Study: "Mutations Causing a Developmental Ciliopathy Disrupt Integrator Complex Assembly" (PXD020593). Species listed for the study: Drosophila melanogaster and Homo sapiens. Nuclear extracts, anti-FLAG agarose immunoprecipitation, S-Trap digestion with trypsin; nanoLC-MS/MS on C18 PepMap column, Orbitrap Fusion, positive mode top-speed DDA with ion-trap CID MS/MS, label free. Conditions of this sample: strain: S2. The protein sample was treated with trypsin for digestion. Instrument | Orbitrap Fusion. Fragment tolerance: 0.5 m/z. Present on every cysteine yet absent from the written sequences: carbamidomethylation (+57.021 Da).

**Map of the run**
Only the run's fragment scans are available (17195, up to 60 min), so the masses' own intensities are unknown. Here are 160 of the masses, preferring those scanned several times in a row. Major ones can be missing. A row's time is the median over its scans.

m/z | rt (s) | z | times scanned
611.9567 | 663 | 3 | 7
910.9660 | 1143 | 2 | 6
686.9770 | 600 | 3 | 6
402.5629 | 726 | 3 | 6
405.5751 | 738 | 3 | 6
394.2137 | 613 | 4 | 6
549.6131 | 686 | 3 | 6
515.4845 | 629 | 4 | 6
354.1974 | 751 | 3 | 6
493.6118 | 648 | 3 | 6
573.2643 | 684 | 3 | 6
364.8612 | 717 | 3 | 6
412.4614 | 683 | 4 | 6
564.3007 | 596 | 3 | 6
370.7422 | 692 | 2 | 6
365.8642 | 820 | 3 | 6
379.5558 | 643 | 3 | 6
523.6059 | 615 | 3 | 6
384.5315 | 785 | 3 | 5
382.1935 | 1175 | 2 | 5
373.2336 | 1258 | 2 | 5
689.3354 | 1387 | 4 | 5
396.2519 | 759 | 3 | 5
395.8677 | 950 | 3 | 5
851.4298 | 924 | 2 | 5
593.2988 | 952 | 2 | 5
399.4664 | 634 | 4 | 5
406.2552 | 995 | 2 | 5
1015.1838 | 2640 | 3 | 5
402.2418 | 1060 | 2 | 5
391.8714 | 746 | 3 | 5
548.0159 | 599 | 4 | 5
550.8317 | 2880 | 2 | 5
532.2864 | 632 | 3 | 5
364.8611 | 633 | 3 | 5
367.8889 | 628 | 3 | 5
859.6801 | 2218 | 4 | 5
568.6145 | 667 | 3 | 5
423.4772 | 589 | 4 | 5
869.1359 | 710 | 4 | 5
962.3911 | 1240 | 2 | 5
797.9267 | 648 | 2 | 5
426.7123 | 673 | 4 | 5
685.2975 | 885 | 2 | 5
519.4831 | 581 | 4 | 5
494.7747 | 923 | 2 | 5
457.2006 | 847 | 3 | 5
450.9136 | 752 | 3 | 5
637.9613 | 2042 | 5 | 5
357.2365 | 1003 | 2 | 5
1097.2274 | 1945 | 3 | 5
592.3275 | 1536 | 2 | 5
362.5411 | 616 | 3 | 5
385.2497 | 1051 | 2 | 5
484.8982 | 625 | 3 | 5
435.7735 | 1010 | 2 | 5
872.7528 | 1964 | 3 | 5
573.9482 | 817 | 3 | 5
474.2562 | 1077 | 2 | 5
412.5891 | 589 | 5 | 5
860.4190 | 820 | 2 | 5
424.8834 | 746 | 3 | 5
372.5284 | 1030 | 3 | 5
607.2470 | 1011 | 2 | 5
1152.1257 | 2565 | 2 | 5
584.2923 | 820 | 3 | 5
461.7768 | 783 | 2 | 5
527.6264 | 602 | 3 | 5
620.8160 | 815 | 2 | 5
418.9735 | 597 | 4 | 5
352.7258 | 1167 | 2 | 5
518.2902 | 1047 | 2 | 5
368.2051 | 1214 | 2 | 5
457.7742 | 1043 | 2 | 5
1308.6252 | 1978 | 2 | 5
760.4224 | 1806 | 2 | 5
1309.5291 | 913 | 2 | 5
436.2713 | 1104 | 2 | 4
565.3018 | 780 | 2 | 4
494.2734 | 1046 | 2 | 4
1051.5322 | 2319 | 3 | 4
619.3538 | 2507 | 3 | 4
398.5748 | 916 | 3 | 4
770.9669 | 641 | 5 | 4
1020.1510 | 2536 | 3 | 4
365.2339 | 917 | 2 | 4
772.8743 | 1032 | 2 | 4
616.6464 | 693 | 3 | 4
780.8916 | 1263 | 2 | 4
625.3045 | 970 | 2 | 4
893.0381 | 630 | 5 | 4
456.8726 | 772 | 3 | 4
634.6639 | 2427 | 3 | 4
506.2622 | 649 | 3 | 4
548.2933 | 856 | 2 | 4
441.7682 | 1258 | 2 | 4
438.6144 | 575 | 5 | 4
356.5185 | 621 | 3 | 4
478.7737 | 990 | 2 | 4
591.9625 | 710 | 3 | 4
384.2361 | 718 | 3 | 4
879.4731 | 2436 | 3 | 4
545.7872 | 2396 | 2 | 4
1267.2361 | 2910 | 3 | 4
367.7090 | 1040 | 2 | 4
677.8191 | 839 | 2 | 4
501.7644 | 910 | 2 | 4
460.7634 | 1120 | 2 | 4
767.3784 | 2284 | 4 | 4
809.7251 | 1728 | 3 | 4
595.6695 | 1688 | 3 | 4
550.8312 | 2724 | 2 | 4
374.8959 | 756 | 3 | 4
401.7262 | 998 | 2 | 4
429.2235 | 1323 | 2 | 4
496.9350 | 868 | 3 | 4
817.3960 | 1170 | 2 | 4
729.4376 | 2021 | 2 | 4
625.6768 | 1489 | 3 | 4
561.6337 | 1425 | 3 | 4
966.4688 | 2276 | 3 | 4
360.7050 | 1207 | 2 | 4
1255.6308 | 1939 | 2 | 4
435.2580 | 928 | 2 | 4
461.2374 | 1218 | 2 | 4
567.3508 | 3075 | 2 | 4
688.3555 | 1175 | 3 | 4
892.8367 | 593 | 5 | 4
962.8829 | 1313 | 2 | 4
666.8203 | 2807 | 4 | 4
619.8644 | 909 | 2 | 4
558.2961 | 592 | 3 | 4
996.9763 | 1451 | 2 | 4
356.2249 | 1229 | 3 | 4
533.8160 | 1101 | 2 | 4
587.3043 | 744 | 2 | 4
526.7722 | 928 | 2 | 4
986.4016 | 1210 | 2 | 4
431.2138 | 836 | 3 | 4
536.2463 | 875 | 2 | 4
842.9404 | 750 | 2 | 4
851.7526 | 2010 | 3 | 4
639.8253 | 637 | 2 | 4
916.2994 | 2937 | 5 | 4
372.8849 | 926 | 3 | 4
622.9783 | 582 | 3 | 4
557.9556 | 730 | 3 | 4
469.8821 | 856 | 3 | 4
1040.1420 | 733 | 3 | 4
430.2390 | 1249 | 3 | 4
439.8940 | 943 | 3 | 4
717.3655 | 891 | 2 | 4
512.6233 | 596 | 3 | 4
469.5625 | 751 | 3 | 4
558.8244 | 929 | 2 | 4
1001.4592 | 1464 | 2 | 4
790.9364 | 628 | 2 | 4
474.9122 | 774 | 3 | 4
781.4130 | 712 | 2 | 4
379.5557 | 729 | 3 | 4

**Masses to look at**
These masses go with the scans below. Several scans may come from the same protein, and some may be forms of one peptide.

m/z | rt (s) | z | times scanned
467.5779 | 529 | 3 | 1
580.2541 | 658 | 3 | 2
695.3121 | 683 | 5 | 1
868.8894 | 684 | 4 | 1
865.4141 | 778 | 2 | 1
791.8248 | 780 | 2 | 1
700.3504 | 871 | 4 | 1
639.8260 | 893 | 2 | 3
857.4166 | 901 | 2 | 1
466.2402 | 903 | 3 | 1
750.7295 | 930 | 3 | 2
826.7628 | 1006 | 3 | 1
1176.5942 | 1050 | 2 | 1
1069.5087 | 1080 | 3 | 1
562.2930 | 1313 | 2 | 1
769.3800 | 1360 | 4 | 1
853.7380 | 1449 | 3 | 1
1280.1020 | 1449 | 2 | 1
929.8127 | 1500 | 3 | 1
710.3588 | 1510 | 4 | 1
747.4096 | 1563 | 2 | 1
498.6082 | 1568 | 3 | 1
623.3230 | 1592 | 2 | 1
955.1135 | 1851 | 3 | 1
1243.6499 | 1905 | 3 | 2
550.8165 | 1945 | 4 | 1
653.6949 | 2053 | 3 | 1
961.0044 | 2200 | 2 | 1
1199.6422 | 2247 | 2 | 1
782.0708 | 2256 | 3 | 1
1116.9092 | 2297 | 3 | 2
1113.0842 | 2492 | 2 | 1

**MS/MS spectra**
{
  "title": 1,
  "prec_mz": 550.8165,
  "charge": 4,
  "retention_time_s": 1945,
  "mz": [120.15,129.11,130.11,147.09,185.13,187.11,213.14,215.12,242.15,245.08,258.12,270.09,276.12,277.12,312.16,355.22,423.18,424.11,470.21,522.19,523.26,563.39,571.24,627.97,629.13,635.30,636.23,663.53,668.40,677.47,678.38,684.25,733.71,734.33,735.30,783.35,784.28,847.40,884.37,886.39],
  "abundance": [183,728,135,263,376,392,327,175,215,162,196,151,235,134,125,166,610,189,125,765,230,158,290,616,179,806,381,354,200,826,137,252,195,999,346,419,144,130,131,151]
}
Proposed peptides:
1. LKIDTPDKVDEVIVLVFEK - 99%
Protein: Eukaryotic translation initiation factor 4G1, isoform A (eIF4G1, O61380)
Interpreted peaks: [(120.15, "imm. F"), (129.11, "y1-H2O"), (147.09, "y1"), (242.15, "b2"), (258.12, "y2-H2O"), (276.12, "y2"), (355.22, "b3"), (423.18, "y3"), (424.11, "y3 M+1"), (470.21, "b4"), (522.19, "y4"), (523.26, "y4 M+1"), (563.39, "b10++"), (571.24, "b5"), (627.97, "b11++"), (635.30, "y5"), (636.23, "y5 M+1"), (668.40, "b6 or b12-H2O++"), (677.47, "b12++"), (733.71, "b13++"), (734.33, "y6"), (735.30, "y6 M+1"), (783.35, "b7 or b14++"), (847.40, "y7")]

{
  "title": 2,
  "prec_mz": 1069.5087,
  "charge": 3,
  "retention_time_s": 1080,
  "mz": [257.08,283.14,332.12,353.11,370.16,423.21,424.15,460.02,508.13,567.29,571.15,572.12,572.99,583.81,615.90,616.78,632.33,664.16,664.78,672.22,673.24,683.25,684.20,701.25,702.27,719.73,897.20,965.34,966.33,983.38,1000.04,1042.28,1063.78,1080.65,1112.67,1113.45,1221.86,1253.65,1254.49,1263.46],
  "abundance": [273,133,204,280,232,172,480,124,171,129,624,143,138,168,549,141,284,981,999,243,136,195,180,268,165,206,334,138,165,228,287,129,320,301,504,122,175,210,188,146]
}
Proposed peptides:
1. QQLAM[Oxidation]LPGQPGAPSGSGSAQPPPGQQM[Oxidation]HYTR - 90%
Protein: LD41464p (Dmel\CG17002, Q7JQT8)
Interpreted peaks: [(257.08, "b2"), (353.11, "b3-NH3"), (370.16, "b3"), (423.21, "b4-H2O"), (424.15, "b4-NH3"), (567.29, "y9++"), (571.15, "b5-NH3"), (572.12, "b5-NH3 M+1"), (615.90, "y10++"), (664.78, "y11++"), (683.25, "b6-H2O"), (701.25, "b6"), (965.34, "b9-H2O"), (966.33, "b9-NH3"), (983.38, "b9"), (1000.04, "y19++"), (1080.65, "b10"), (1112.67, "y22++"), (1253.65, "y25++")]

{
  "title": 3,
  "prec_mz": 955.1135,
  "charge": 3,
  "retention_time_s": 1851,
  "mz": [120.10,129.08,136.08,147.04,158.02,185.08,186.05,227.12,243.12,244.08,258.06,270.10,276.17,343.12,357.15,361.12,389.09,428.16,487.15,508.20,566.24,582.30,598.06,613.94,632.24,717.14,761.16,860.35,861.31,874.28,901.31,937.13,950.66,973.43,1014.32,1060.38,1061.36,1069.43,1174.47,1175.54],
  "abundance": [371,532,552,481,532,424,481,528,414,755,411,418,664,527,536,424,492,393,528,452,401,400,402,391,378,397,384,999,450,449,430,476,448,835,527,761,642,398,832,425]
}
Proposed peptides:
1. NATDETEISAMALQDVNSLDNNQIEK - 90%
Protein: Eukaryotic translation initiation factor 4G1, isoform A (eIF4G1, O61380)
Interpreted peaks: [(129.08, "y1-H2O"), (147.04, "y1"), (158.02, "a2"), (186.05, "b2"), (276.17, "y2"), (389.09, "y3"), (487.15, "y8++"), (632.24, "b6"), (761.16, "b7"), (860.35, "y7"), (861.31, "y7 M+1"), (874.28, "b8"), (973.43, "y8"), (1014.32, "b10-H2O"), (1060.38, "y9"), (1061.36, "y9 M+1"), (1174.47, "y10"), (1175.54, "y10 M+1")]

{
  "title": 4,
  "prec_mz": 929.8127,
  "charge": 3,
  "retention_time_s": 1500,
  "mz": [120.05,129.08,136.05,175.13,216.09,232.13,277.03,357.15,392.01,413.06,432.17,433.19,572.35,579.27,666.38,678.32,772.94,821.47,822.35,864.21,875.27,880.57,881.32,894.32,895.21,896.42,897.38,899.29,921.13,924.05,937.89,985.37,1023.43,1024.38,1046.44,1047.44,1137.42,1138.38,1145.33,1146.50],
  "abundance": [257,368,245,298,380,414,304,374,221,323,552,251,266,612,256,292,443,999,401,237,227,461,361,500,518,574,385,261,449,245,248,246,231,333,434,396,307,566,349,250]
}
Proposed peptides:
1. RKPSLYWDVPPPGFEHITPMQYK at M+1 - 75%
2. another sequence or form - 25%
Protein: Splicing factor U2AF 50 kDa subunit (U2af50, Q24562), if the peptide is right
Interpreted peaks: [(120.05, "imm. F"), (129.08, "a1 or y1-H2O"), (136.05, "imm. Y"), (666.38, "y5"), (772.94, "y13++"), (821.47, "y14++"), (880.57, "y7"), (1046.44, "b8")]

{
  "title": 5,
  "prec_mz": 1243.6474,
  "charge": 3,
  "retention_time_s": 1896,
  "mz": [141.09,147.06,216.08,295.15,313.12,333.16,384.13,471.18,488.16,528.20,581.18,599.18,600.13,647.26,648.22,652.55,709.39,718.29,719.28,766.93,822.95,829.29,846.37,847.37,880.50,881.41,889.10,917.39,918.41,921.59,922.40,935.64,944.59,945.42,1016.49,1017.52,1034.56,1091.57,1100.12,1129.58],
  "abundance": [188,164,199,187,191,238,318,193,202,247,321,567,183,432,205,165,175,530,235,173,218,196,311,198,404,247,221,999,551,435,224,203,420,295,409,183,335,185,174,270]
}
Proposed peptides:
1. APSQSQPMQVLHINLDQPTISQADLVAQAGGSLSVK - 90%
Protein: LD41464p (Dmel\CG17002, Q7JQT8)
Interpreted peaks: [(141.09, "a2"), (147.06, "y1"), (333.16, "y3"), (384.13, "b4"), (471.18, "b5"), (581.18, "b6-H2O"), (599.18, "b6"), (600.13, "b6 M+1"), (647.26, "y7"), (648.22, "y7 M+1"), (709.39, "b13++"), (718.29, "y8"), (719.28, "y8 M+1"), (822.95, "b15++"), (846.37, "y9"), (847.37, "y9 M+1"), (880.50, "b16++"), (917.39, "y10"), (918.41, "y10 M+1"), (921.59, "y19++"), (944.59, "b17++"), (1016.49, "y11"), (1017.52, "y11 M+1"), (1100.12, "b20++"), (1129.58, "y12")]

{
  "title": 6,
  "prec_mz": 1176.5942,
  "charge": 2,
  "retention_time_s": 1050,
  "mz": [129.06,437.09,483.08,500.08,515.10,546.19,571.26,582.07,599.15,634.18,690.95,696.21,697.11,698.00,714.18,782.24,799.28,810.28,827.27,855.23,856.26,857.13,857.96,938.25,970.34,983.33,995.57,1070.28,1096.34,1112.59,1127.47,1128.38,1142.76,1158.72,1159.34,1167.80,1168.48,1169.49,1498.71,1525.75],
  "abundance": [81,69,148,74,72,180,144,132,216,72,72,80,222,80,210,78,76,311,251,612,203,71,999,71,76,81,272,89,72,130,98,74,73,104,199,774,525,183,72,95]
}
Proposed peptides:
1. QAYHVDLPSATVSKPPDSQSPK - 99%
Protein: LD41464p (Dmel\CG17002, Q7JQT8)
Interpreted peaks: [(129.06, "y1-H2O"), (483.08, "b4-NH3"), (500.08, "b4"), (546.19, "y5"), (571.26, "a5"), (582.07, "b5-NH3"), (599.15, "b5"), (696.21, "b6-H2O"), (697.11, "b6-NH3"), (698.00, "b6-NH3 M+1"), (714.18, "b6"), (799.28, "a7"), (810.28, "b7-NH3"), (827.27, "b7"), (855.23, "y8"), (856.26, "y8 M+1"), (983.33, "y9 or a9"), (995.57, "y19++"), (1070.28, "y10"), (1112.59, "y21++"), (1167.80, "precursor-H2O++"), (1168.48, "precursor-NH3++"), (1169.49, "y11"), (1525.75, "y15")]

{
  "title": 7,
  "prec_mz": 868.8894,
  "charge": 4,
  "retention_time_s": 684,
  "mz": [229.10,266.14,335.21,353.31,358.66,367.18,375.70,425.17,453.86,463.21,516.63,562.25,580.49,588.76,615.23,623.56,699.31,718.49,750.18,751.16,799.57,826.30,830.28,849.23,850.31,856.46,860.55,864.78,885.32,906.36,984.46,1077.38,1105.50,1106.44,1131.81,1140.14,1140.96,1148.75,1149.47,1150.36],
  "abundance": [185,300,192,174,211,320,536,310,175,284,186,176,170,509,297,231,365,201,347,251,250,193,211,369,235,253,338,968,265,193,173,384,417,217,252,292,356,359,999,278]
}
Proposed peptides:
1. HQQQNNVGGNVSGGAGHSNGNNDENTWHVQTSK - 99%
Protein: Eukaryotic translation initiation factor 4G1, isoform A (eIF4G1, O61380)
Interpreted peaks: [(266.14, "b2"), (335.21, "y3"), (375.70, "b6++"), (425.17, "b7++"), (453.86, "b8++"), (463.21, "y4"), (562.25, "y5"), (588.76, "b11++"), (615.23, "y10++ or b19+++"), (699.31, "y6"), (718.49, "y20+++"), (750.18, "b6"), (799.57, "y23+++"), (849.23, "b7"), (850.31, "b7 M+1"), (856.46, "b18-H2O++ or y25+++"), (885.32, "y7"), (906.36, "b8"), (984.46, "y17++ or y29+++"), (1077.38, "b10 or y20++"), (1105.50, "y21++"), (1140.14, "y22-H2O++"), (1149.47, "y22++")]

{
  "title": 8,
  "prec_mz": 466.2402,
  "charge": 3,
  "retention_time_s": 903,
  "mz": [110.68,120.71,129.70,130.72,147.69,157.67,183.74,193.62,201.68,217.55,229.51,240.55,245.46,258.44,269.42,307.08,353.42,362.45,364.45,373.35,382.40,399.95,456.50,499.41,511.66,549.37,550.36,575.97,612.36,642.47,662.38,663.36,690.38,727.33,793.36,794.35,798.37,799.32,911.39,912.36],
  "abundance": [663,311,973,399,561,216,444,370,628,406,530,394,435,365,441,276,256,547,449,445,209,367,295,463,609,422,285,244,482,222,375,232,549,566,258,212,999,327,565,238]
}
Proposed peptides:
1. LDEQLADLHSQK - 99%
Protein: LD41464p (Dmel\CG17002, Q7JQT8)
Interpreted peaks: [(307.08, "y5++"), (362.45, "y3"), (364.45, "y6++"), (399.95, "y7++"), (456.50, "y8++"), (499.41, "y4"), (575.97, "y10-H2O++"), (612.36, "y5"), (642.47, "y11++"), (727.33, "y6"), (798.37, "y7"), (799.32, "y7 M+1"), (911.39, "y8"), (912.36, "y8 M+1")]

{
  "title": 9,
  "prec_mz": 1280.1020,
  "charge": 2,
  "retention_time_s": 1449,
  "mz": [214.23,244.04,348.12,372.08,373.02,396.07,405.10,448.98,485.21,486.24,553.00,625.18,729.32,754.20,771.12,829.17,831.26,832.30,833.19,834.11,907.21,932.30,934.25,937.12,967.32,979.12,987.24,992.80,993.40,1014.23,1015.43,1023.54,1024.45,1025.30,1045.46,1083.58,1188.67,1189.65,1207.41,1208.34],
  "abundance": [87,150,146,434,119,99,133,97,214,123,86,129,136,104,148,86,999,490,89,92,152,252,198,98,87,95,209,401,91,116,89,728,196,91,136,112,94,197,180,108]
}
Proposed peptides:
1. NEQLSAQYFGTLSSTTPGGSQGGSGK - 90%
Protein: Eukaryotic translation initiation factor 4G1, isoform A (eIF4G1, O61380)
Interpreted peaks: [(244.04, "b2"), (348.12, "y4"), (372.08, "b3"), (373.02, "b3 M+1"), (405.10, "y5"), (485.21, "b4"), (625.18, "b6-H2O"), (754.20, "b7-NH3"), (771.12, "b7"), (831.26, "y10"), (832.30, "y10 M+1"), (932.30, "y11"), (934.25, "b8"), (1207.41, "y14"), (1208.34, "y14 M+1")]

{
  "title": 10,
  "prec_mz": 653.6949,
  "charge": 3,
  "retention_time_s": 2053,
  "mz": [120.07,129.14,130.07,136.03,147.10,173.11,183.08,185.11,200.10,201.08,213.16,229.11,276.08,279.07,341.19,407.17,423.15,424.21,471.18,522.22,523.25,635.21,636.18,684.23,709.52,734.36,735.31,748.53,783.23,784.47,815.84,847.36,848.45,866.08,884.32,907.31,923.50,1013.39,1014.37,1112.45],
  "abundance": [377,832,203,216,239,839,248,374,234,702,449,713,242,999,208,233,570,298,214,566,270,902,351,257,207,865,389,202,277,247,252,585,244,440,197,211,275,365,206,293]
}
Relative to scan 1, this peptide measures about 241.17 Da lighter. The peaks in common include scan 1's y1, y2, y3, y4, y5, y6 and y7. Moved by the same mass: that scan's b4 to 229.11 (b2 here).
Proposed peptides:
1. IDTPDKVDEVIVLVFEK - 99%
Protein: Eukaryotic translation initiation factor 4G1, isoform A (eIF4G1, O61380)
Interpreted peaks: [(120.07, "imm. F"), (147.10, "y1"), (201.08, "a2"), (229.11, "b2"), (276.08, "y2"), (423.15, "y3"), (522.22, "y4"), (635.21, "y5"), (636.18, "y5 M+1"), (709.52, "y12++"), (734.36, "y6"), (735.31, "y6 M+1"), (815.84, "y14++"), (847.36, "y7"), (848.45, "y7 M+1"), (866.08, "y15++"), (884.32, "b8"), (907.31, "b16++"), (923.50, "y16++"), (1013.39, "b9"), (1014.37, "b9 M+1"), (1112.45, "b10")]

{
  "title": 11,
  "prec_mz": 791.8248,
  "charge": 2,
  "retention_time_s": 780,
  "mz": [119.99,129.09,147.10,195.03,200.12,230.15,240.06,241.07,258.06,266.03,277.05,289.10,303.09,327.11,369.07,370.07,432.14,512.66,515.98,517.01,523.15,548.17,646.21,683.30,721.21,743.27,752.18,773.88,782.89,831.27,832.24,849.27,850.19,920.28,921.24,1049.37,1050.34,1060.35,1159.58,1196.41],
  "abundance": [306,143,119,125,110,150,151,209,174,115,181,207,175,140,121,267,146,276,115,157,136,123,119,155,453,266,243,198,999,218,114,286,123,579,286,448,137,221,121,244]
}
Proposed peptides:
1. QEEFEAQCEEQR - 99%
Protein: LD41464p (Dmel\CG17002, Q7JQT8)
Interpreted peaks: [(119.99, "imm. F"), (230.15, "a2"), (240.06, "b2-H2O"), (241.07, "b2-NH3"), (258.06, "b2"), (303.09, "y2"), (369.07, "b3-H2O"), (370.07, "b3-NH3"), (432.14, "y3"), (646.21, "b5-NH3"), (721.21, "y5"), (782.89, "precursor-H2O++"), (831.27, "y6-H2O"), (849.27, "y6"), (850.19, "y6 M+1"), (920.28, "y7"), (921.24, "y7 M+1"), (1049.37, "y8"), (1050.34, "y8 M+1"), (1196.41, "y9")]

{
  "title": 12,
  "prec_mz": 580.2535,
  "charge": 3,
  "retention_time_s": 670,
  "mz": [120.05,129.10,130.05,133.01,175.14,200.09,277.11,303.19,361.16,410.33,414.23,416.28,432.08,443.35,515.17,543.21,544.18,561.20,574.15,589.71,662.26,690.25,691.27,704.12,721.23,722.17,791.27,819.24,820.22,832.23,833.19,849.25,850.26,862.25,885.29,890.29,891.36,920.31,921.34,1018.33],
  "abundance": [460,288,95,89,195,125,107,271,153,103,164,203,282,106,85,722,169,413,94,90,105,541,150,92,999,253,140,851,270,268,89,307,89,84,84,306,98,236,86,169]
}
Relative to scan 11, the neutral mass is about 156.10 Da heavier. Recurring here: scan 11's y2, y3, y5, y6 and y7. Shifted by that mass: scan 11's b2 to 414.23 (b3 here).
Proposed peptides:
1. RQEEFEAQCEEQR - 99%
Protein: LD41464p (Dmel\CG17002, Q7JQT8)
Interpreted peaks: [(120.05, "imm. F"), (129.10, "a1"), (175.14, "y1"), (303.19, "y2"), (361.16, "y5++"), (410.33, "b6++"), (414.23, "b3"), (416.28, "y6-H2O++"), (432.08, "y3"), (515.17, "a4"), (543.21, "b4"), (561.20, "y4"), (574.15, "precursor-H2O+++"), (589.71, "b9++ or y9-H2O++"), (662.26, "a5"), (690.25, "b5"), (691.27, "b5 M+1"), (704.12, "y5-NH3"), (721.23, "y5"), (722.17, "y5 M+1"), (819.24, "b6"), (820.22, "b6 M+1"), (832.23, "y6-NH3"), (833.19, "y6-NH3 M+1"), (849.25, "y6"), (850.26, "y6 M+1"), (890.29, "b7"), (891.36, "b7 M+1"), (920.31, "y7"), (921.34, "y7 M+1"), (1018.33, "b8")]

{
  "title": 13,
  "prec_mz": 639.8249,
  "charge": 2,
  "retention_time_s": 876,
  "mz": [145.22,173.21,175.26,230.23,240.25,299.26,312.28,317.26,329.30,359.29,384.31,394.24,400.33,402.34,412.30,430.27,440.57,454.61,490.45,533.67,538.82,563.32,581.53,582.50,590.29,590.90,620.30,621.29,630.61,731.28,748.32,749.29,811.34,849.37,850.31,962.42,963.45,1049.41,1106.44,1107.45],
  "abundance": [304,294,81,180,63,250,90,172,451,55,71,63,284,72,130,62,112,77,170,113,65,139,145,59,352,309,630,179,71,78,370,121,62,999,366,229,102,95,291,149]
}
Proposed peptides:
1. TAGSITQGYAPGR - 99%
Protein: LD41464p (Dmel\CG17002, Q7JQT8)
Interpreted peaks: [(145.22, "a2"), (173.21, "b2"), (175.26, "y1"), (230.23, "b3"), (299.26, "b4-H2O"), (312.28, "y3-NH3"), (317.26, "b4"), (329.30, "y3"), (400.33, "y4"), (402.34, "a5"), (412.30, "b5-H2O"), (430.27, "b5"), (563.32, "y5"), (620.30, "y6"), (621.29, "y6 M+1"), (731.28, "y7-NH3"), (748.32, "y7"), (749.29, "y7 M+1"), (849.37, "y8"), (850.31, "y8 M+1"), (962.42, "y9"), (963.45, "y9 M+1"), (1049.41, "y10"), (1106.44, "y11"), (1107.45, "y11 M+1")]

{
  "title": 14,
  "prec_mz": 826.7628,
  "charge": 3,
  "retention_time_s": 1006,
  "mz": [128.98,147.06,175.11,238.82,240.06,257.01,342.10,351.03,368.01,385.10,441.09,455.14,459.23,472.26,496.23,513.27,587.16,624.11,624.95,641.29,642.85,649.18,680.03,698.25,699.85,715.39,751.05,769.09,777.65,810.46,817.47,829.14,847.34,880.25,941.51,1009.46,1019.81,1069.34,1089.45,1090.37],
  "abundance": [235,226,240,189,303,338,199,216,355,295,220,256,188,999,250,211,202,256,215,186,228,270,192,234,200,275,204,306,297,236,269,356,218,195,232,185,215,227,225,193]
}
Proposed peptides:
1. QQQQQQQQQQQQLLQQQAIK - 99%
Protein: LIM and SH3 domain protein Lasp (Lasp, Q8I7C3)
Interpreted peaks: [(128.98, "y1-H2O or b2++"), (147.06, "y1"), (240.06, "b2-NH3"), (257.01, "b2"), (368.01, "b3-NH3"), (385.10, "b3"), (459.23, "y4"), (496.23, "b4-NH3"), (513.27, "b4 or b8++"), (587.16, "y5"), (624.11, "b5-NH3"), (641.29, "b5 or b10++"), (698.25, "y6-NH3"), (715.39, "y6"), (769.09, "b12++ or b6"), (810.46, "y7-H2O"), (880.25, "b7-NH3"), (941.51, "y8")]

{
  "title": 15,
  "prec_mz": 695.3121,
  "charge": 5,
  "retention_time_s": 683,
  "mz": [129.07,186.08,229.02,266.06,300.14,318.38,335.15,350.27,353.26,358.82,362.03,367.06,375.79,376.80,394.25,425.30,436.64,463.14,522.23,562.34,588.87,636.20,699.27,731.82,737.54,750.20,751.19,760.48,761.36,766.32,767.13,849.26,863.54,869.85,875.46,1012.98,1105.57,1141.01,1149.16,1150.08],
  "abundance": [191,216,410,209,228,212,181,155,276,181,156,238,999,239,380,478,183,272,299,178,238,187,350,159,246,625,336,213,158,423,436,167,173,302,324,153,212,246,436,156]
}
Same neutral mass as scan 7, at another charge and at about the same time. The peaks in common include scan 7's b7++, b11++, y3, y4, y5, y6, y21++ and y22++.
Proposed peptides:
1. HQQQNNVGGNVSGGAGHSNGNNDENTWHVQTSK - 90%
Protein: Eukaryotic translation initiation factor 4G1, isoform A (eIF4G1, O61380)
Interpreted peaks: [(129.07, "y1-H2O"), (266.06, "b2"), (335.15, "y3"), (350.27, "y6++"), (375.79, "b6++"), (394.25, "b3"), (425.30, "b7++"), (463.14, "y4"), (522.23, "b4"), (562.34, "y5"), (588.87, "b11++"), (636.20, "b5"), (699.27, "y6"), (737.54, "y21+++"), (750.20, "b6"), (751.19, "b6 M+1"), (766.32, "y22+++"), (849.26, "b7"), (875.46, "y26+++"), (1012.98, "y18++"), (1105.57, "y21++"), (1149.16, "y22++")]

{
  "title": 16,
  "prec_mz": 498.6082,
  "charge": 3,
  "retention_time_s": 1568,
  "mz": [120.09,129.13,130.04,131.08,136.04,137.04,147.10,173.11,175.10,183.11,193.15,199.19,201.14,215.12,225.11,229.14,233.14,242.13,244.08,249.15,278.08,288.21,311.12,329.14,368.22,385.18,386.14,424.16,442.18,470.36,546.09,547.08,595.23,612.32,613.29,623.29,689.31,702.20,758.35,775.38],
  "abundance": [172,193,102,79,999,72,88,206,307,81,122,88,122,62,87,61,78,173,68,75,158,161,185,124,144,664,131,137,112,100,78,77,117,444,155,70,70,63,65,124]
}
Proposed peptides:
1. LQSIYNYNLPLR - 99%
Protein: LD41464p (Dmel\CG17002, Q7JQT8)
Interpreted peaks: [(136.04, "imm. Y"), (175.10, "y1"), (193.15, "y3++"), (225.11, "b2-NH3"), (242.13, "b2"), (288.21, "y2"), (311.12, "b3-H2O"), (329.14, "b3"), (368.22, "y3-NH3"), (385.18, "y3"), (386.14, "y3 M+1"), (424.16, "b4-H2O"), (442.18, "b4"), (612.32, "y5"), (613.29, "y5 M+1"), (702.20, "b6-NH3"), (758.35, "y6-NH3"), (775.38, "y6")]

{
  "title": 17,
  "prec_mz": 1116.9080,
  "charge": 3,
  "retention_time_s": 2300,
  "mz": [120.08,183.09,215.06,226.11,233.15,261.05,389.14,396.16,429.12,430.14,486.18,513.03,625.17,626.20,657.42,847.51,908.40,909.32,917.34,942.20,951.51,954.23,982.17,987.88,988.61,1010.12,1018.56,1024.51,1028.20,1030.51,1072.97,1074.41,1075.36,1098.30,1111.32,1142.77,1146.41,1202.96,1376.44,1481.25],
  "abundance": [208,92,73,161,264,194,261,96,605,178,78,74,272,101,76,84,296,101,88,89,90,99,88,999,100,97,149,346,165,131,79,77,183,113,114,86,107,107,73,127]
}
Proposed peptides:
1. FLQPIGQCDAALGDLLSELQRDPWPVPQGK - 90%
Protein: Protein transport protein SEC23 (Sec23, A0A0B4K5Z8)
Interpreted peaks: [(120.08, "imm. F"), (215.06, "y4++"), (233.15, "a2"), (261.05, "b2"), (389.14, "b3"), (429.12, "y4"), (430.14, "y4 M+1"), (486.18, "b4"), (625.17, "y6"), (626.20, "y6 M+1"), (908.40, "y8"), (909.32, "y8 M+1"), (917.34, "y25+++"), (987.88, "y27+++"), (1024.51, "y28-H2O+++ or y28-NH3+++"), (1074.41, "y19++"), (1202.96, "y22++"), (1481.25, "y27++")]

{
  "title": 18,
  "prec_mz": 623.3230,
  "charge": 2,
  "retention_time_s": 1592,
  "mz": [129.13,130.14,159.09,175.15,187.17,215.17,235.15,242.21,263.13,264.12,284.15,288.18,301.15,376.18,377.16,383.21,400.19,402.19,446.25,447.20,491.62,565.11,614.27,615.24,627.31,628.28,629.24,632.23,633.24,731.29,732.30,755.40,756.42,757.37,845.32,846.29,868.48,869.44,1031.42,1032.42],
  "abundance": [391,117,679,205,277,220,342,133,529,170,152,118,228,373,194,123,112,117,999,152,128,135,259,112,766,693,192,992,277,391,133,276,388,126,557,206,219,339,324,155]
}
Proposed peptides:
1. LTWNVWPSSR - 99%
Protein: Protein transport protein SEC23 (Sec23, A0A0B4K5Z8)
Interpreted peaks: [(159.09, "imm. W"), (175.15, "y1"), (187.17, "a2"), (215.17, "b2"), (383.21, "b3-H2O"), (446.25, "y4"), (447.20, "y4 M+1"), (632.23, "y5"), (633.24, "y5 M+1"), (731.29, "y6"), (732.30, "y6 M+1"), (845.32, "y7"), (846.29, "y7 M+1"), (1031.42, "y8"), (1032.42, "y8 M+1")]

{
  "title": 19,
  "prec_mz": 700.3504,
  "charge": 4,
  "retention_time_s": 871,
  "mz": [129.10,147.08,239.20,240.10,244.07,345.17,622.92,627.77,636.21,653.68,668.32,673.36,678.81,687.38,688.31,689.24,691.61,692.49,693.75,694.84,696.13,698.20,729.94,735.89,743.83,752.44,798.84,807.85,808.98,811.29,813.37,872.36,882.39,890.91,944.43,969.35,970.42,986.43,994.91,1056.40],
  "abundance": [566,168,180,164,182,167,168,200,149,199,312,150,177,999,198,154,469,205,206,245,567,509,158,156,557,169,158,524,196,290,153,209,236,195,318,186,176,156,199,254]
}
Proposed peptides:
1. KQAQSSKLDEEELQQSSAISEHTPK - 99%
Protein: Double parked, isoform A (dup, Q7JVY2)
Interpreted peaks: [(129.10, "b2++"), (147.08, "y1"), (244.07, "y2"), (345.17, "y3"), (622.92, "b11++"), (687.38, "b12++"), (698.20, "y6"), (729.94, "b20+++"), (743.83, "b13++"), (798.84, "b14-H2O++"), (807.85, "b14++"), (811.29, "y7"), (872.36, "b15++"), (882.39, "y8"), (890.91, "y24+++"), (969.35, "y9"), (986.43, "b9"), (994.91, "b18++"), (1056.40, "y10")]

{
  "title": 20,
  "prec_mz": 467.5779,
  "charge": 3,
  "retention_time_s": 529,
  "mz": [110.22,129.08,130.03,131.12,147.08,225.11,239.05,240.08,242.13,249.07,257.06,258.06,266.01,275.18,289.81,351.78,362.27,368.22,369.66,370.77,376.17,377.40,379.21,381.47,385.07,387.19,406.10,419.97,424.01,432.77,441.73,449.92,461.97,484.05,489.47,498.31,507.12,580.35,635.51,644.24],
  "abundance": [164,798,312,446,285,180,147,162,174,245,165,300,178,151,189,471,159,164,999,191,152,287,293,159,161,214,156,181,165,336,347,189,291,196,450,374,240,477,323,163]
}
Proposed peptides:
1. LQHQHHTLMQK - 99%
Protein: LD41464p (Dmel\CG17002, Q7JQT8)
Interpreted peaks: [(110.22, "imm. H"), (129.08, "y1-H2O"), (147.08, "y1"), (225.11, "b2-NH3"), (242.13, "b2"), (257.06, "y2-H2O"), (275.18, "y2"), (379.21, "b3 or y6++"), (406.10, "y3"), (432.77, "b7-H2O++"), (441.73, "b7++"), (498.31, "b8++"), (507.12, "b4"), (580.35, "y9++"), (644.24, "b5 or y10++")]

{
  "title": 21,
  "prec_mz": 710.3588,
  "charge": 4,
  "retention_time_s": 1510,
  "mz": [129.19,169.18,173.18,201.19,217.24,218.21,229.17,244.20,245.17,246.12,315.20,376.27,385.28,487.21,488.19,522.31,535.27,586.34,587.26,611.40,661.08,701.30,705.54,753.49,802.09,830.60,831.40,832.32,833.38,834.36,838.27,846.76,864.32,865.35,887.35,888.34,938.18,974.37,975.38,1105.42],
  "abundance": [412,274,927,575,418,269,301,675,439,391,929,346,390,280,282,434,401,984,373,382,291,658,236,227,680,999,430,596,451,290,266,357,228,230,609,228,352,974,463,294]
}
Proposed peptides:
1. IMTFVGGPCSQGPGQVVDDELKHPIR at M+1 - 90%
Protein: Protein transport protein SEC23 (Sec23, A0A0B4K5Z8)
Interpreted peaks: [(217.24, "a2"), (385.28, "y3"), (522.31, "y4"), (535.27, "y14+++"), (611.40, "y10++"), (661.08, "y11++"), (753.49, "y13++"), (802.09, "y14++"), (830.60, "y15++"), (865.35, "y24+++"), (938.18, "y17++")]

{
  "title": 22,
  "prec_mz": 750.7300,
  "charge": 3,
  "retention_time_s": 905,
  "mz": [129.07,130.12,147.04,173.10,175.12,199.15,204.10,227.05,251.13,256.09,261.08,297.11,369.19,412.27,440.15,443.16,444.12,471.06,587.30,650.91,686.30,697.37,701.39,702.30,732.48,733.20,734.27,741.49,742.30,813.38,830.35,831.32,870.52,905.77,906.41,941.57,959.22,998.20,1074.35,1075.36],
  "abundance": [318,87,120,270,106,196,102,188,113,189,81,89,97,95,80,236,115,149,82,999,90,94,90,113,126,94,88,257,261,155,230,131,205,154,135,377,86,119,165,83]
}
Proposed peptides:
1. AALLAADAAPKDNDGGDAAVPAKK - 90%
Protein: Ribosomal L1 domain-containing protein CG13096 (CG13096, Q9VLK2)
Interpreted peaks: [(129.07, "y1-H2O"), (147.04, "y1"), (256.09, "b3"), (369.19, "b4"), (412.27, "a5"), (440.15, "b5"), (443.16, "y4"), (697.37, "b8"), (702.30, "b23+++"), (742.30, "y15++"), (813.38, "y17++"), (870.52, "y18++"), (905.77, "y19++"), (941.57, "y20++"), (998.20, "y21++")]

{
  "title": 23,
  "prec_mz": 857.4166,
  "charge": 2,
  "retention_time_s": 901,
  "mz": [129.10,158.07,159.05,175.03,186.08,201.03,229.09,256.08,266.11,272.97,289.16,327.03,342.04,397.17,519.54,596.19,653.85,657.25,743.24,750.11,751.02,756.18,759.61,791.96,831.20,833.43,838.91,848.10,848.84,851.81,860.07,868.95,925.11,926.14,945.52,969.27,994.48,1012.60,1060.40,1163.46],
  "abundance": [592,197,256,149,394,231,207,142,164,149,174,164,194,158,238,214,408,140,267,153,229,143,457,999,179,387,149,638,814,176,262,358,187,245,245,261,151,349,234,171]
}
Proposed peptides:
1. MPPASAVN[Deamidated]NSNAAAQAAK - 75%
2. MPPASAVNN[Deamidated]SNAAAQAAK - 10%
3. another sequence or form - 15%
Same sequence; the site is what is uncertain.
Protein: LD41464p (Dmel\CG17002, Q7JQT8)
Interpreted peaks for the first candidate: [(129.10, "y1-H2O"), (201.03, "a2"), (229.09, "b2"), (289.16, "y3"), (397.17, "b4"), (743.24, "y16++"), (791.96, "y17++"), (831.20, "y9"), (848.84, "precursor-H2O++"), (945.52, "y10"), (1060.40, "y11")]

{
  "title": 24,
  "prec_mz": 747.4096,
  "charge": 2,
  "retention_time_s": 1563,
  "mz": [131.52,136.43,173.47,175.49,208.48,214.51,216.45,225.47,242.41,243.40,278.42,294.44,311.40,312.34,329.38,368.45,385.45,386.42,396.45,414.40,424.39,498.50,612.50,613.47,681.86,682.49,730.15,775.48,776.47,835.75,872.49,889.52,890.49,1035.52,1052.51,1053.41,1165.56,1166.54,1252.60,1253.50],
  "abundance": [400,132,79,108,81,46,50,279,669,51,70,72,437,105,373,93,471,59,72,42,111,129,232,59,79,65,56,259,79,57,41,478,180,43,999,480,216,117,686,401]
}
The same neutral mass as scan 16, in a different charge state and at about the same time. The peaks in common include scan 16's b2, b3, y1, y3, y5 and y6.
Proposed peptides:
1. LQSIYNYNLPLR - 99%
Protein: LD41464p (Dmel\CG17002, Q7JQT8)
Interpreted peaks: [(136.43, "imm. Y"), (175.49, "y1"), (225.47, "b2-NH3"), (242.41, "b2"), (311.40, "b3-H2O"), (329.38, "b3"), (368.45, "y3-NH3"), (385.45, "y3"), (386.42, "y3 M+1"), (414.40, "a4"), (424.39, "b4-H2O"), (498.50, "y4"), (612.50, "y5"), (613.47, "y5 M+1"), (775.48, "y6"), (776.47, "y6 M+1"), (872.49, "y7-NH3"), (889.52, "y7"), (890.49, "y7 M+1"), (1035.52, "y8-NH3"), (1052.51, "y8"), (1053.41, "y8 M+1"), (1165.56, "y9"), (1166.54, "y9 M+1"), (1252.60, "y10"), (1253.50, "y10 M+1")]

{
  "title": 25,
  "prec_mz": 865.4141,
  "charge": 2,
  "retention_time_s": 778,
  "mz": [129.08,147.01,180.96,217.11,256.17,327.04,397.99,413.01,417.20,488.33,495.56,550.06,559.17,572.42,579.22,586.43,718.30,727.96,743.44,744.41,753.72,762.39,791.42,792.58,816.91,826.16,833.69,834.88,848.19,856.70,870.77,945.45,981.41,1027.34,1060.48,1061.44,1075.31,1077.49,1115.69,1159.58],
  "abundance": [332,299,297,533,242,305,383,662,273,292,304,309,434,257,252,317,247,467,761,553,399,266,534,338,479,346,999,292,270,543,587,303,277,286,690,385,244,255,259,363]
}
Proposed peptides:
1. M[Oxidation]PPASAVN[Deamidated]NSNAAAQAAK - 90%
2. M[Oxidation]PPASAVNN[Deamidated]SNAAAQAAK - 5%
Same sequence; the site is what is uncertain.
Protein: LD41464p (Dmel\CG17002, Q7JQT8)
Interpreted peaks for the first candidate: [(129.08, "y1-H2O"), (147.01, "y1"), (217.11, "a2"), (413.01, "b4"), (417.20, "y4"), (488.33, "y5"), (559.17, "y6"), (743.44, "y16++"), (744.41, "y8"), (856.70, "precursor-H2O++"), (945.45, "y10"), (1060.48, "y11"), (1061.44, "y11 M+1"), (1159.58, "y12")]

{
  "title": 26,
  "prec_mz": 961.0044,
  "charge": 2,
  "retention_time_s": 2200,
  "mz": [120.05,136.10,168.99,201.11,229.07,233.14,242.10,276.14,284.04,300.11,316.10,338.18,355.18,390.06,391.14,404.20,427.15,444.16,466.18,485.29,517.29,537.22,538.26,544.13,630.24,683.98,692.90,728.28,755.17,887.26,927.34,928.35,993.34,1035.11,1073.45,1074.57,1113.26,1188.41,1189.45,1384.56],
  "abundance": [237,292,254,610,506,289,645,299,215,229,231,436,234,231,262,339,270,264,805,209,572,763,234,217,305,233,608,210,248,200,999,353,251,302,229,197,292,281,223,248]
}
Proposed peptides:
1. [Gln->pyro-Glu]-QLLQAPVDDAQEILQTR - 99%
Protein: Protein transport protein SEC23 (Sec23, A0A0B4K5Z8)
Interpreted peaks: [(276.14, "y2"), (338.18, "b3"), (404.20, "y3"), (466.18, "b4"), (517.29, "y4"), (537.22, "b5"), (538.26, "b5 M+1"), (630.24, "y5"), (683.98, "y12-H2O++"), (692.90, "y12++"), (728.28, "y13++"), (887.26, "y7"), (1073.45, "y9"), (1074.57, "y9 M+1"), (1188.41, "y10"), (1189.45, "y10 M+1"), (1384.56, "y12")]

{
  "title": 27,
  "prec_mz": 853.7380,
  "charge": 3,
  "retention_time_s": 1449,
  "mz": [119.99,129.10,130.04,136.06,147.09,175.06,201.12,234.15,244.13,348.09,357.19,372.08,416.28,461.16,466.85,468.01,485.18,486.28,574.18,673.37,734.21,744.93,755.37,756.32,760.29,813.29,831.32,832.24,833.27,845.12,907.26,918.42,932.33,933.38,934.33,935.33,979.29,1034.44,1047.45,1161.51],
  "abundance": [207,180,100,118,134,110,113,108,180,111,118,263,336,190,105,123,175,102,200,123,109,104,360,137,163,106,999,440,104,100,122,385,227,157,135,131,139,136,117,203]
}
Same neutral mass as scan 9, at another charge and at about the same time. Recurring here: scan 9's b2, b3, b4, y4, y10 and y11.
Proposed peptides:
1. NEQLSAQYFGTLSSTTPGGSQGGSGK - 90%
Protein: Eukaryotic translation initiation factor 4G1, isoform A (eIF4G1, O61380)
Interpreted peaks: [(119.99, "imm. F"), (129.10, "y1-H2O"), (136.06, "imm. Y"), (147.09, "y1"), (244.13, "b2"), (348.09, "y4"), (372.08, "b3"), (416.28, "y10++"), (466.85, "y11++"), (485.18, "b4"), (734.21, "y9"), (813.29, "y18++ or y10-H2O"), (831.32, "y10"), (832.24, "y10 M+1"), (932.33, "y11"), (933.38, "y11 M+1")]

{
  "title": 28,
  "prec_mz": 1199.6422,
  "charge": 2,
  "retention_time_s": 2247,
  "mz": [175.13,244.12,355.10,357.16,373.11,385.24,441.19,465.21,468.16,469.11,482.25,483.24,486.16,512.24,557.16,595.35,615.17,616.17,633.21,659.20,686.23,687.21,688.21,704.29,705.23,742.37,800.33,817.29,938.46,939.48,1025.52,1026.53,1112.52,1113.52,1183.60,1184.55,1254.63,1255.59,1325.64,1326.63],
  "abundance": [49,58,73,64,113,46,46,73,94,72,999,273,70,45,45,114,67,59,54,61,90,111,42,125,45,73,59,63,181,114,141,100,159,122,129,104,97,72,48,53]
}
Proposed peptides:
1. ENELFAIQQAAASSPVFLPPLR - 99%
Protein: LD41464p (Dmel\CG17002, Q7JQT8)
Interpreted peaks: [(175.13, "y1"), (244.12, "b2"), (355.10, "b3-H2O"), (373.11, "b3"), (385.24, "y3"), (465.21, "y4-NH3"), (468.16, "b4-H2O"), (482.25, "y4"), (483.24, "y4 M+1"), (486.16, "b4"), (595.35, "y5"), (615.17, "b5-H2O"), (633.21, "b5"), (686.23, "b6-H2O"), (687.21, "b6-NH3"), (688.21, "b6-NH3 M+1"), (704.29, "b6"), (705.23, "b6 M+1"), (742.37, "y6"), (800.33, "b7-NH3"), (817.29, "b7"), (938.46, "y8"), (939.48, "y8 M+1"), (1025.52, "y9"), (1026.53, "y9 M+1"), (1112.52, "y10"), (1113.52, "y10 M+1"), (1183.60, "y11"), (1184.55, "y11 M+1"), (1254.63, "y12"), (1255.59, "y12 M+1"), (1325.64, "y13")]

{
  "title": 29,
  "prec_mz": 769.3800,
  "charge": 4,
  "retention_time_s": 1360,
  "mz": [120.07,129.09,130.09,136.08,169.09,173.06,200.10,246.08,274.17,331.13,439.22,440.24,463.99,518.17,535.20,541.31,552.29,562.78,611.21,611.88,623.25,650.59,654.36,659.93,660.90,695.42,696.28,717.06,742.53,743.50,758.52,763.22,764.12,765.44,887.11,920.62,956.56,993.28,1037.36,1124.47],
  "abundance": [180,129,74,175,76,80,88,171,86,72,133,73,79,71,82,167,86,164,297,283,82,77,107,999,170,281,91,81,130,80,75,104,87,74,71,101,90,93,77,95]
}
Proposed peptides:
1. TAAQYPGTGTVFYQTVAPPPTTQHQADAR - 90%
Protein: LD41464p (Dmel\CG17002, Q7JQT8)
Interpreted peaks: [(120.07, "imm. F"), (136.08, "imm. Y"), (173.06, "b2"), (246.08, "y2"), (463.99, "y8++"), (518.17, "b5-NH3"), (535.20, "b5"), (562.78, "y10++"), (611.21, "y11++"), (659.93, "y12++"), (695.42, "y13++"), (1124.47, "y10")]

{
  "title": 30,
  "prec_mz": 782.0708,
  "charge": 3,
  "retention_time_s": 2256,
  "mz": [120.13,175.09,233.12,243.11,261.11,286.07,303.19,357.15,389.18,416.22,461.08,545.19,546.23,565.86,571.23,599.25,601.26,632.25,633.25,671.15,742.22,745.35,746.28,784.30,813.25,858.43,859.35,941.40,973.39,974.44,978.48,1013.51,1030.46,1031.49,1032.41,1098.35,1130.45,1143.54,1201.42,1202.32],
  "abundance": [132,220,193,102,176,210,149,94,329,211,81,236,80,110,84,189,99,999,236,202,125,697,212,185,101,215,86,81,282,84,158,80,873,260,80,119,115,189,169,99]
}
Proposed peptides:
1. FLQPIGQCDAALGDLLSELQR - 99%
Protein: Protein transport protein SEC23 (Sec23, A0A0B4K5Z8)
Interpreted peaks: [(175.09, "y1"), (233.12, "a2"), (243.11, "b2-H2O"), (261.11, "b2"), (286.07, "y2-NH3"), (303.19, "y2"), (389.18, "b3"), (416.22, "y3"), (545.19, "y4"), (546.23, "y4 M+1"), (565.86, "b10++"), (599.25, "b5"), (601.26, "b11++"), (632.25, "y5"), (633.25, "y5 M+1"), (745.35, "y6"), (746.28, "y6 M+1"), (784.30, "b7"), (858.43, "y7"), (859.35, "y7 M+1"), (973.39, "y8"), (974.44, "y8 M+1"), (978.48, "y18++"), (1013.51, "y9-NH3"), (1030.46, "y9"), (1031.49, "y9 M+1"), (1130.45, "b10"), (1143.54, "y10"), (1201.42, "b11"), (1202.32, "b11 M+1")]

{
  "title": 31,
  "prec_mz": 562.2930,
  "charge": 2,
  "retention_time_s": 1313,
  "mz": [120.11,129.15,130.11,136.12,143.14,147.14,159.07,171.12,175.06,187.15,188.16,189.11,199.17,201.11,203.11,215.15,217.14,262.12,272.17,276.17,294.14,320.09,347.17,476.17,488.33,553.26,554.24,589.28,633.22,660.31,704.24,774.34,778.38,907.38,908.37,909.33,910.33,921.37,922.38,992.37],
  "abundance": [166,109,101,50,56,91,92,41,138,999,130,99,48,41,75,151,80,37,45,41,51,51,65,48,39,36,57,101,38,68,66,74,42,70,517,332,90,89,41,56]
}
Proposed peptides:
1. MAFNATLEVK - 98%
Protein: Protein transport protein SEC23 (Sec23, A0A0B4K5Z8)
Interpreted peaks: [(120.11, "imm. F"), (129.15, "y1-H2O"), (147.14, "y1"), (175.06, "a2"), (203.11, "b2"), (488.33, "y4"), (553.26, "precursor-H2O++"), (589.28, "y5"), (660.31, "y6"), (774.34, "y7"), (921.37, "y8"), (922.38, "y8 M+1"), (992.37, "y9")]

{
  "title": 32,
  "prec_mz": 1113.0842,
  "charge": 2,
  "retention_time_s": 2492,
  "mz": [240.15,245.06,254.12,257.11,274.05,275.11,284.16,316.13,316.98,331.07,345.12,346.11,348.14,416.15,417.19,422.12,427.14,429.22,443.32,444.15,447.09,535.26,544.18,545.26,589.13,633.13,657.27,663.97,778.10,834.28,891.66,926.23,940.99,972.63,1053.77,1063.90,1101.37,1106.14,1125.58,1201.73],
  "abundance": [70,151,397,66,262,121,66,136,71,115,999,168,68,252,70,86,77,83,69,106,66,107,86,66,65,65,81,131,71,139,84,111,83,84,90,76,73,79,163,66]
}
Proposed peptides:
1. LCAVPFALDLYQGLELFQK - 99%
Protein: RRM domain-containing protein (dRbm7, Q9VPK4)
Interpreted peaks: [(257.11, "y2-H2O"), (274.05, "b2"), (275.11, "y2"), (345.12, "b3"), (416.15, "a4"), (422.12, "y3"), (427.14, "b4-NH3"), (444.15, "b4"), (535.26, "y4"), (834.28, "y7"), (891.66, "y15++"), (940.99, "y16++"), (1125.58, "y9")]

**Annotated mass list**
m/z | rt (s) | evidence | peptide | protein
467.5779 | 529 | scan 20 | LQHQHHTLMQK | LD41464p (Q7JQT8)
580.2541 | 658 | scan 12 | RQEEFEAQCEEQR | LD41464p (Q7JQT8)
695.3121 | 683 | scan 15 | HQQQNNVGGNVSGGAGHSNGNNDENTWHVQTSK | eIF4G1
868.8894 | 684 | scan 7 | HQQQNNVGGNVSGGAGHSNGNNDENTWHVQTSK | eIF4G1
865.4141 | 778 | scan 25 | M[Oxidation]PPASAVN[Deamidated]NSNAAAQAAK (site uncertain) | LD41464p (Q7JQT8)
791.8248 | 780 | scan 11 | QEEFEAQCEEQR | LD41464p (Q7JQT8)
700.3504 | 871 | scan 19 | KQAQSSKLDEEELQQSSAISEHTPK | dup
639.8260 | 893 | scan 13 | TAGSITQGYAPGR | LD41464p (Q7JQT8)
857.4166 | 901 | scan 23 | MPPASAVN[Deamidated]NSNAAAQAAK (site uncertain) | LD41464p (Q7JQT8)
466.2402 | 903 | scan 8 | LDEQLADLHSQK | LD41464p (Q7JQT8)
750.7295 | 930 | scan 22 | AALLAADAAPKDNDGGDAAVPAKK | CG13096
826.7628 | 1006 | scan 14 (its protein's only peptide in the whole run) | QQQQQQQQQQQQLLQQQAIK | Lasp (rests on one peptide)
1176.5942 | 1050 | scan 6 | QAYHVDLPSATVSKPPDSQSPK | LD41464p (Q7JQT8)
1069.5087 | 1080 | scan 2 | QQLAM[Oxidation]LPGQPGAPSGSGSAQPPPGQQM[Oxidation]HYTR | LD41464p (Q7JQT8)
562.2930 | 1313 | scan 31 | MAFNATLEVK | Sec23
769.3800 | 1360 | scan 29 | TAAQYPGTGTVFYQTVAPPPTTQHQADAR | LD41464p (Q7JQT8)
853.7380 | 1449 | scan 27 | NEQLSAQYFGTLSSTTPGGSQGGSGK | eIF4G1
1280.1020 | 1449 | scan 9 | NEQLSAQYFGTLSSTTPGGSQGGSGK | eIF4G1
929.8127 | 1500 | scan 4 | RKPSLYWDVPPPGFEHITPMQYK at M+1 (uncertain) | U2af50, if the peptide is right
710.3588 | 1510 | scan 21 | IMTFVGGPCSQGPGQVVDDELKHPIR at M+1 | Sec23
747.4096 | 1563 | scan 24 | LQSIYNYNLPLR | LD41464p (Q7JQT8)
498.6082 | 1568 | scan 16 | LQSIYNYNLPLR | LD41464p (Q7JQT8)
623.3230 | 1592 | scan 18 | LTWNVWPSSR | Sec23
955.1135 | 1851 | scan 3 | NATDETEISAMALQDVNSLDNNQIEK | eIF4G1
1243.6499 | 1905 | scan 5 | APSQSQPMQVLHINLDQPTISQADLVAQAGGSLSVK | LD41464p (Q7JQT8)
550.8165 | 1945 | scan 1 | LKIDTPDKVDEVIVLVFEK | eIF4G1
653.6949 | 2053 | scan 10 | IDTPDKVDEVIVLVFEK | eIF4G1
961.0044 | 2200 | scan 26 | [Gln->pyro-Glu]-QLLQAPVDDAQEILQTR | Sec23
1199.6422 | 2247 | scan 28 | ENELFAIQQAAASSPVFLPPLR | LD41464p (Q7JQT8)
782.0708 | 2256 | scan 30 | FLQPIGQCDAALGDLLSELQR | Sec23
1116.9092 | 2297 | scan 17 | FLQPIGQCDAALGDLLSELQRDPWPVPQGK | Sec23
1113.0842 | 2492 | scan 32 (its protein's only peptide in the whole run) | LCAVPFALDLYQGLELFQK | dRbm7 (rests on one peptide)

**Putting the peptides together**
- Scans 1, 3, 7, 9, 10, 15 and 27: 5 peptides of Eukaryotic translation initiation factor 4G1, isoform A (eIF4G1, O61380). These scans cover residues 510-535, 775-793, 1020-1045 and 1078-1110 of its 1666 residues.
- Scans 2, 5, 6, 8, 11, 12, 13, 16, 20, 23, 24, 25, 28 and 29: 12 peptides of LD41464p (Dmel\CG17002, Q7JQT8). These scans cover residues 1-18, 40-52, 78-89, 112-144, 196-294, 364-376 and 388-418 of its 421 residues.
- Scans 17, 18, 21, 26, 30 and 31: 6 peptides of Protein transport protein SEC23 (Sec23, A0A0B4K5Z8). These scans cover residues 19-28, 237-266, 294-319, 408-417 and 691-707 of its 781 residues.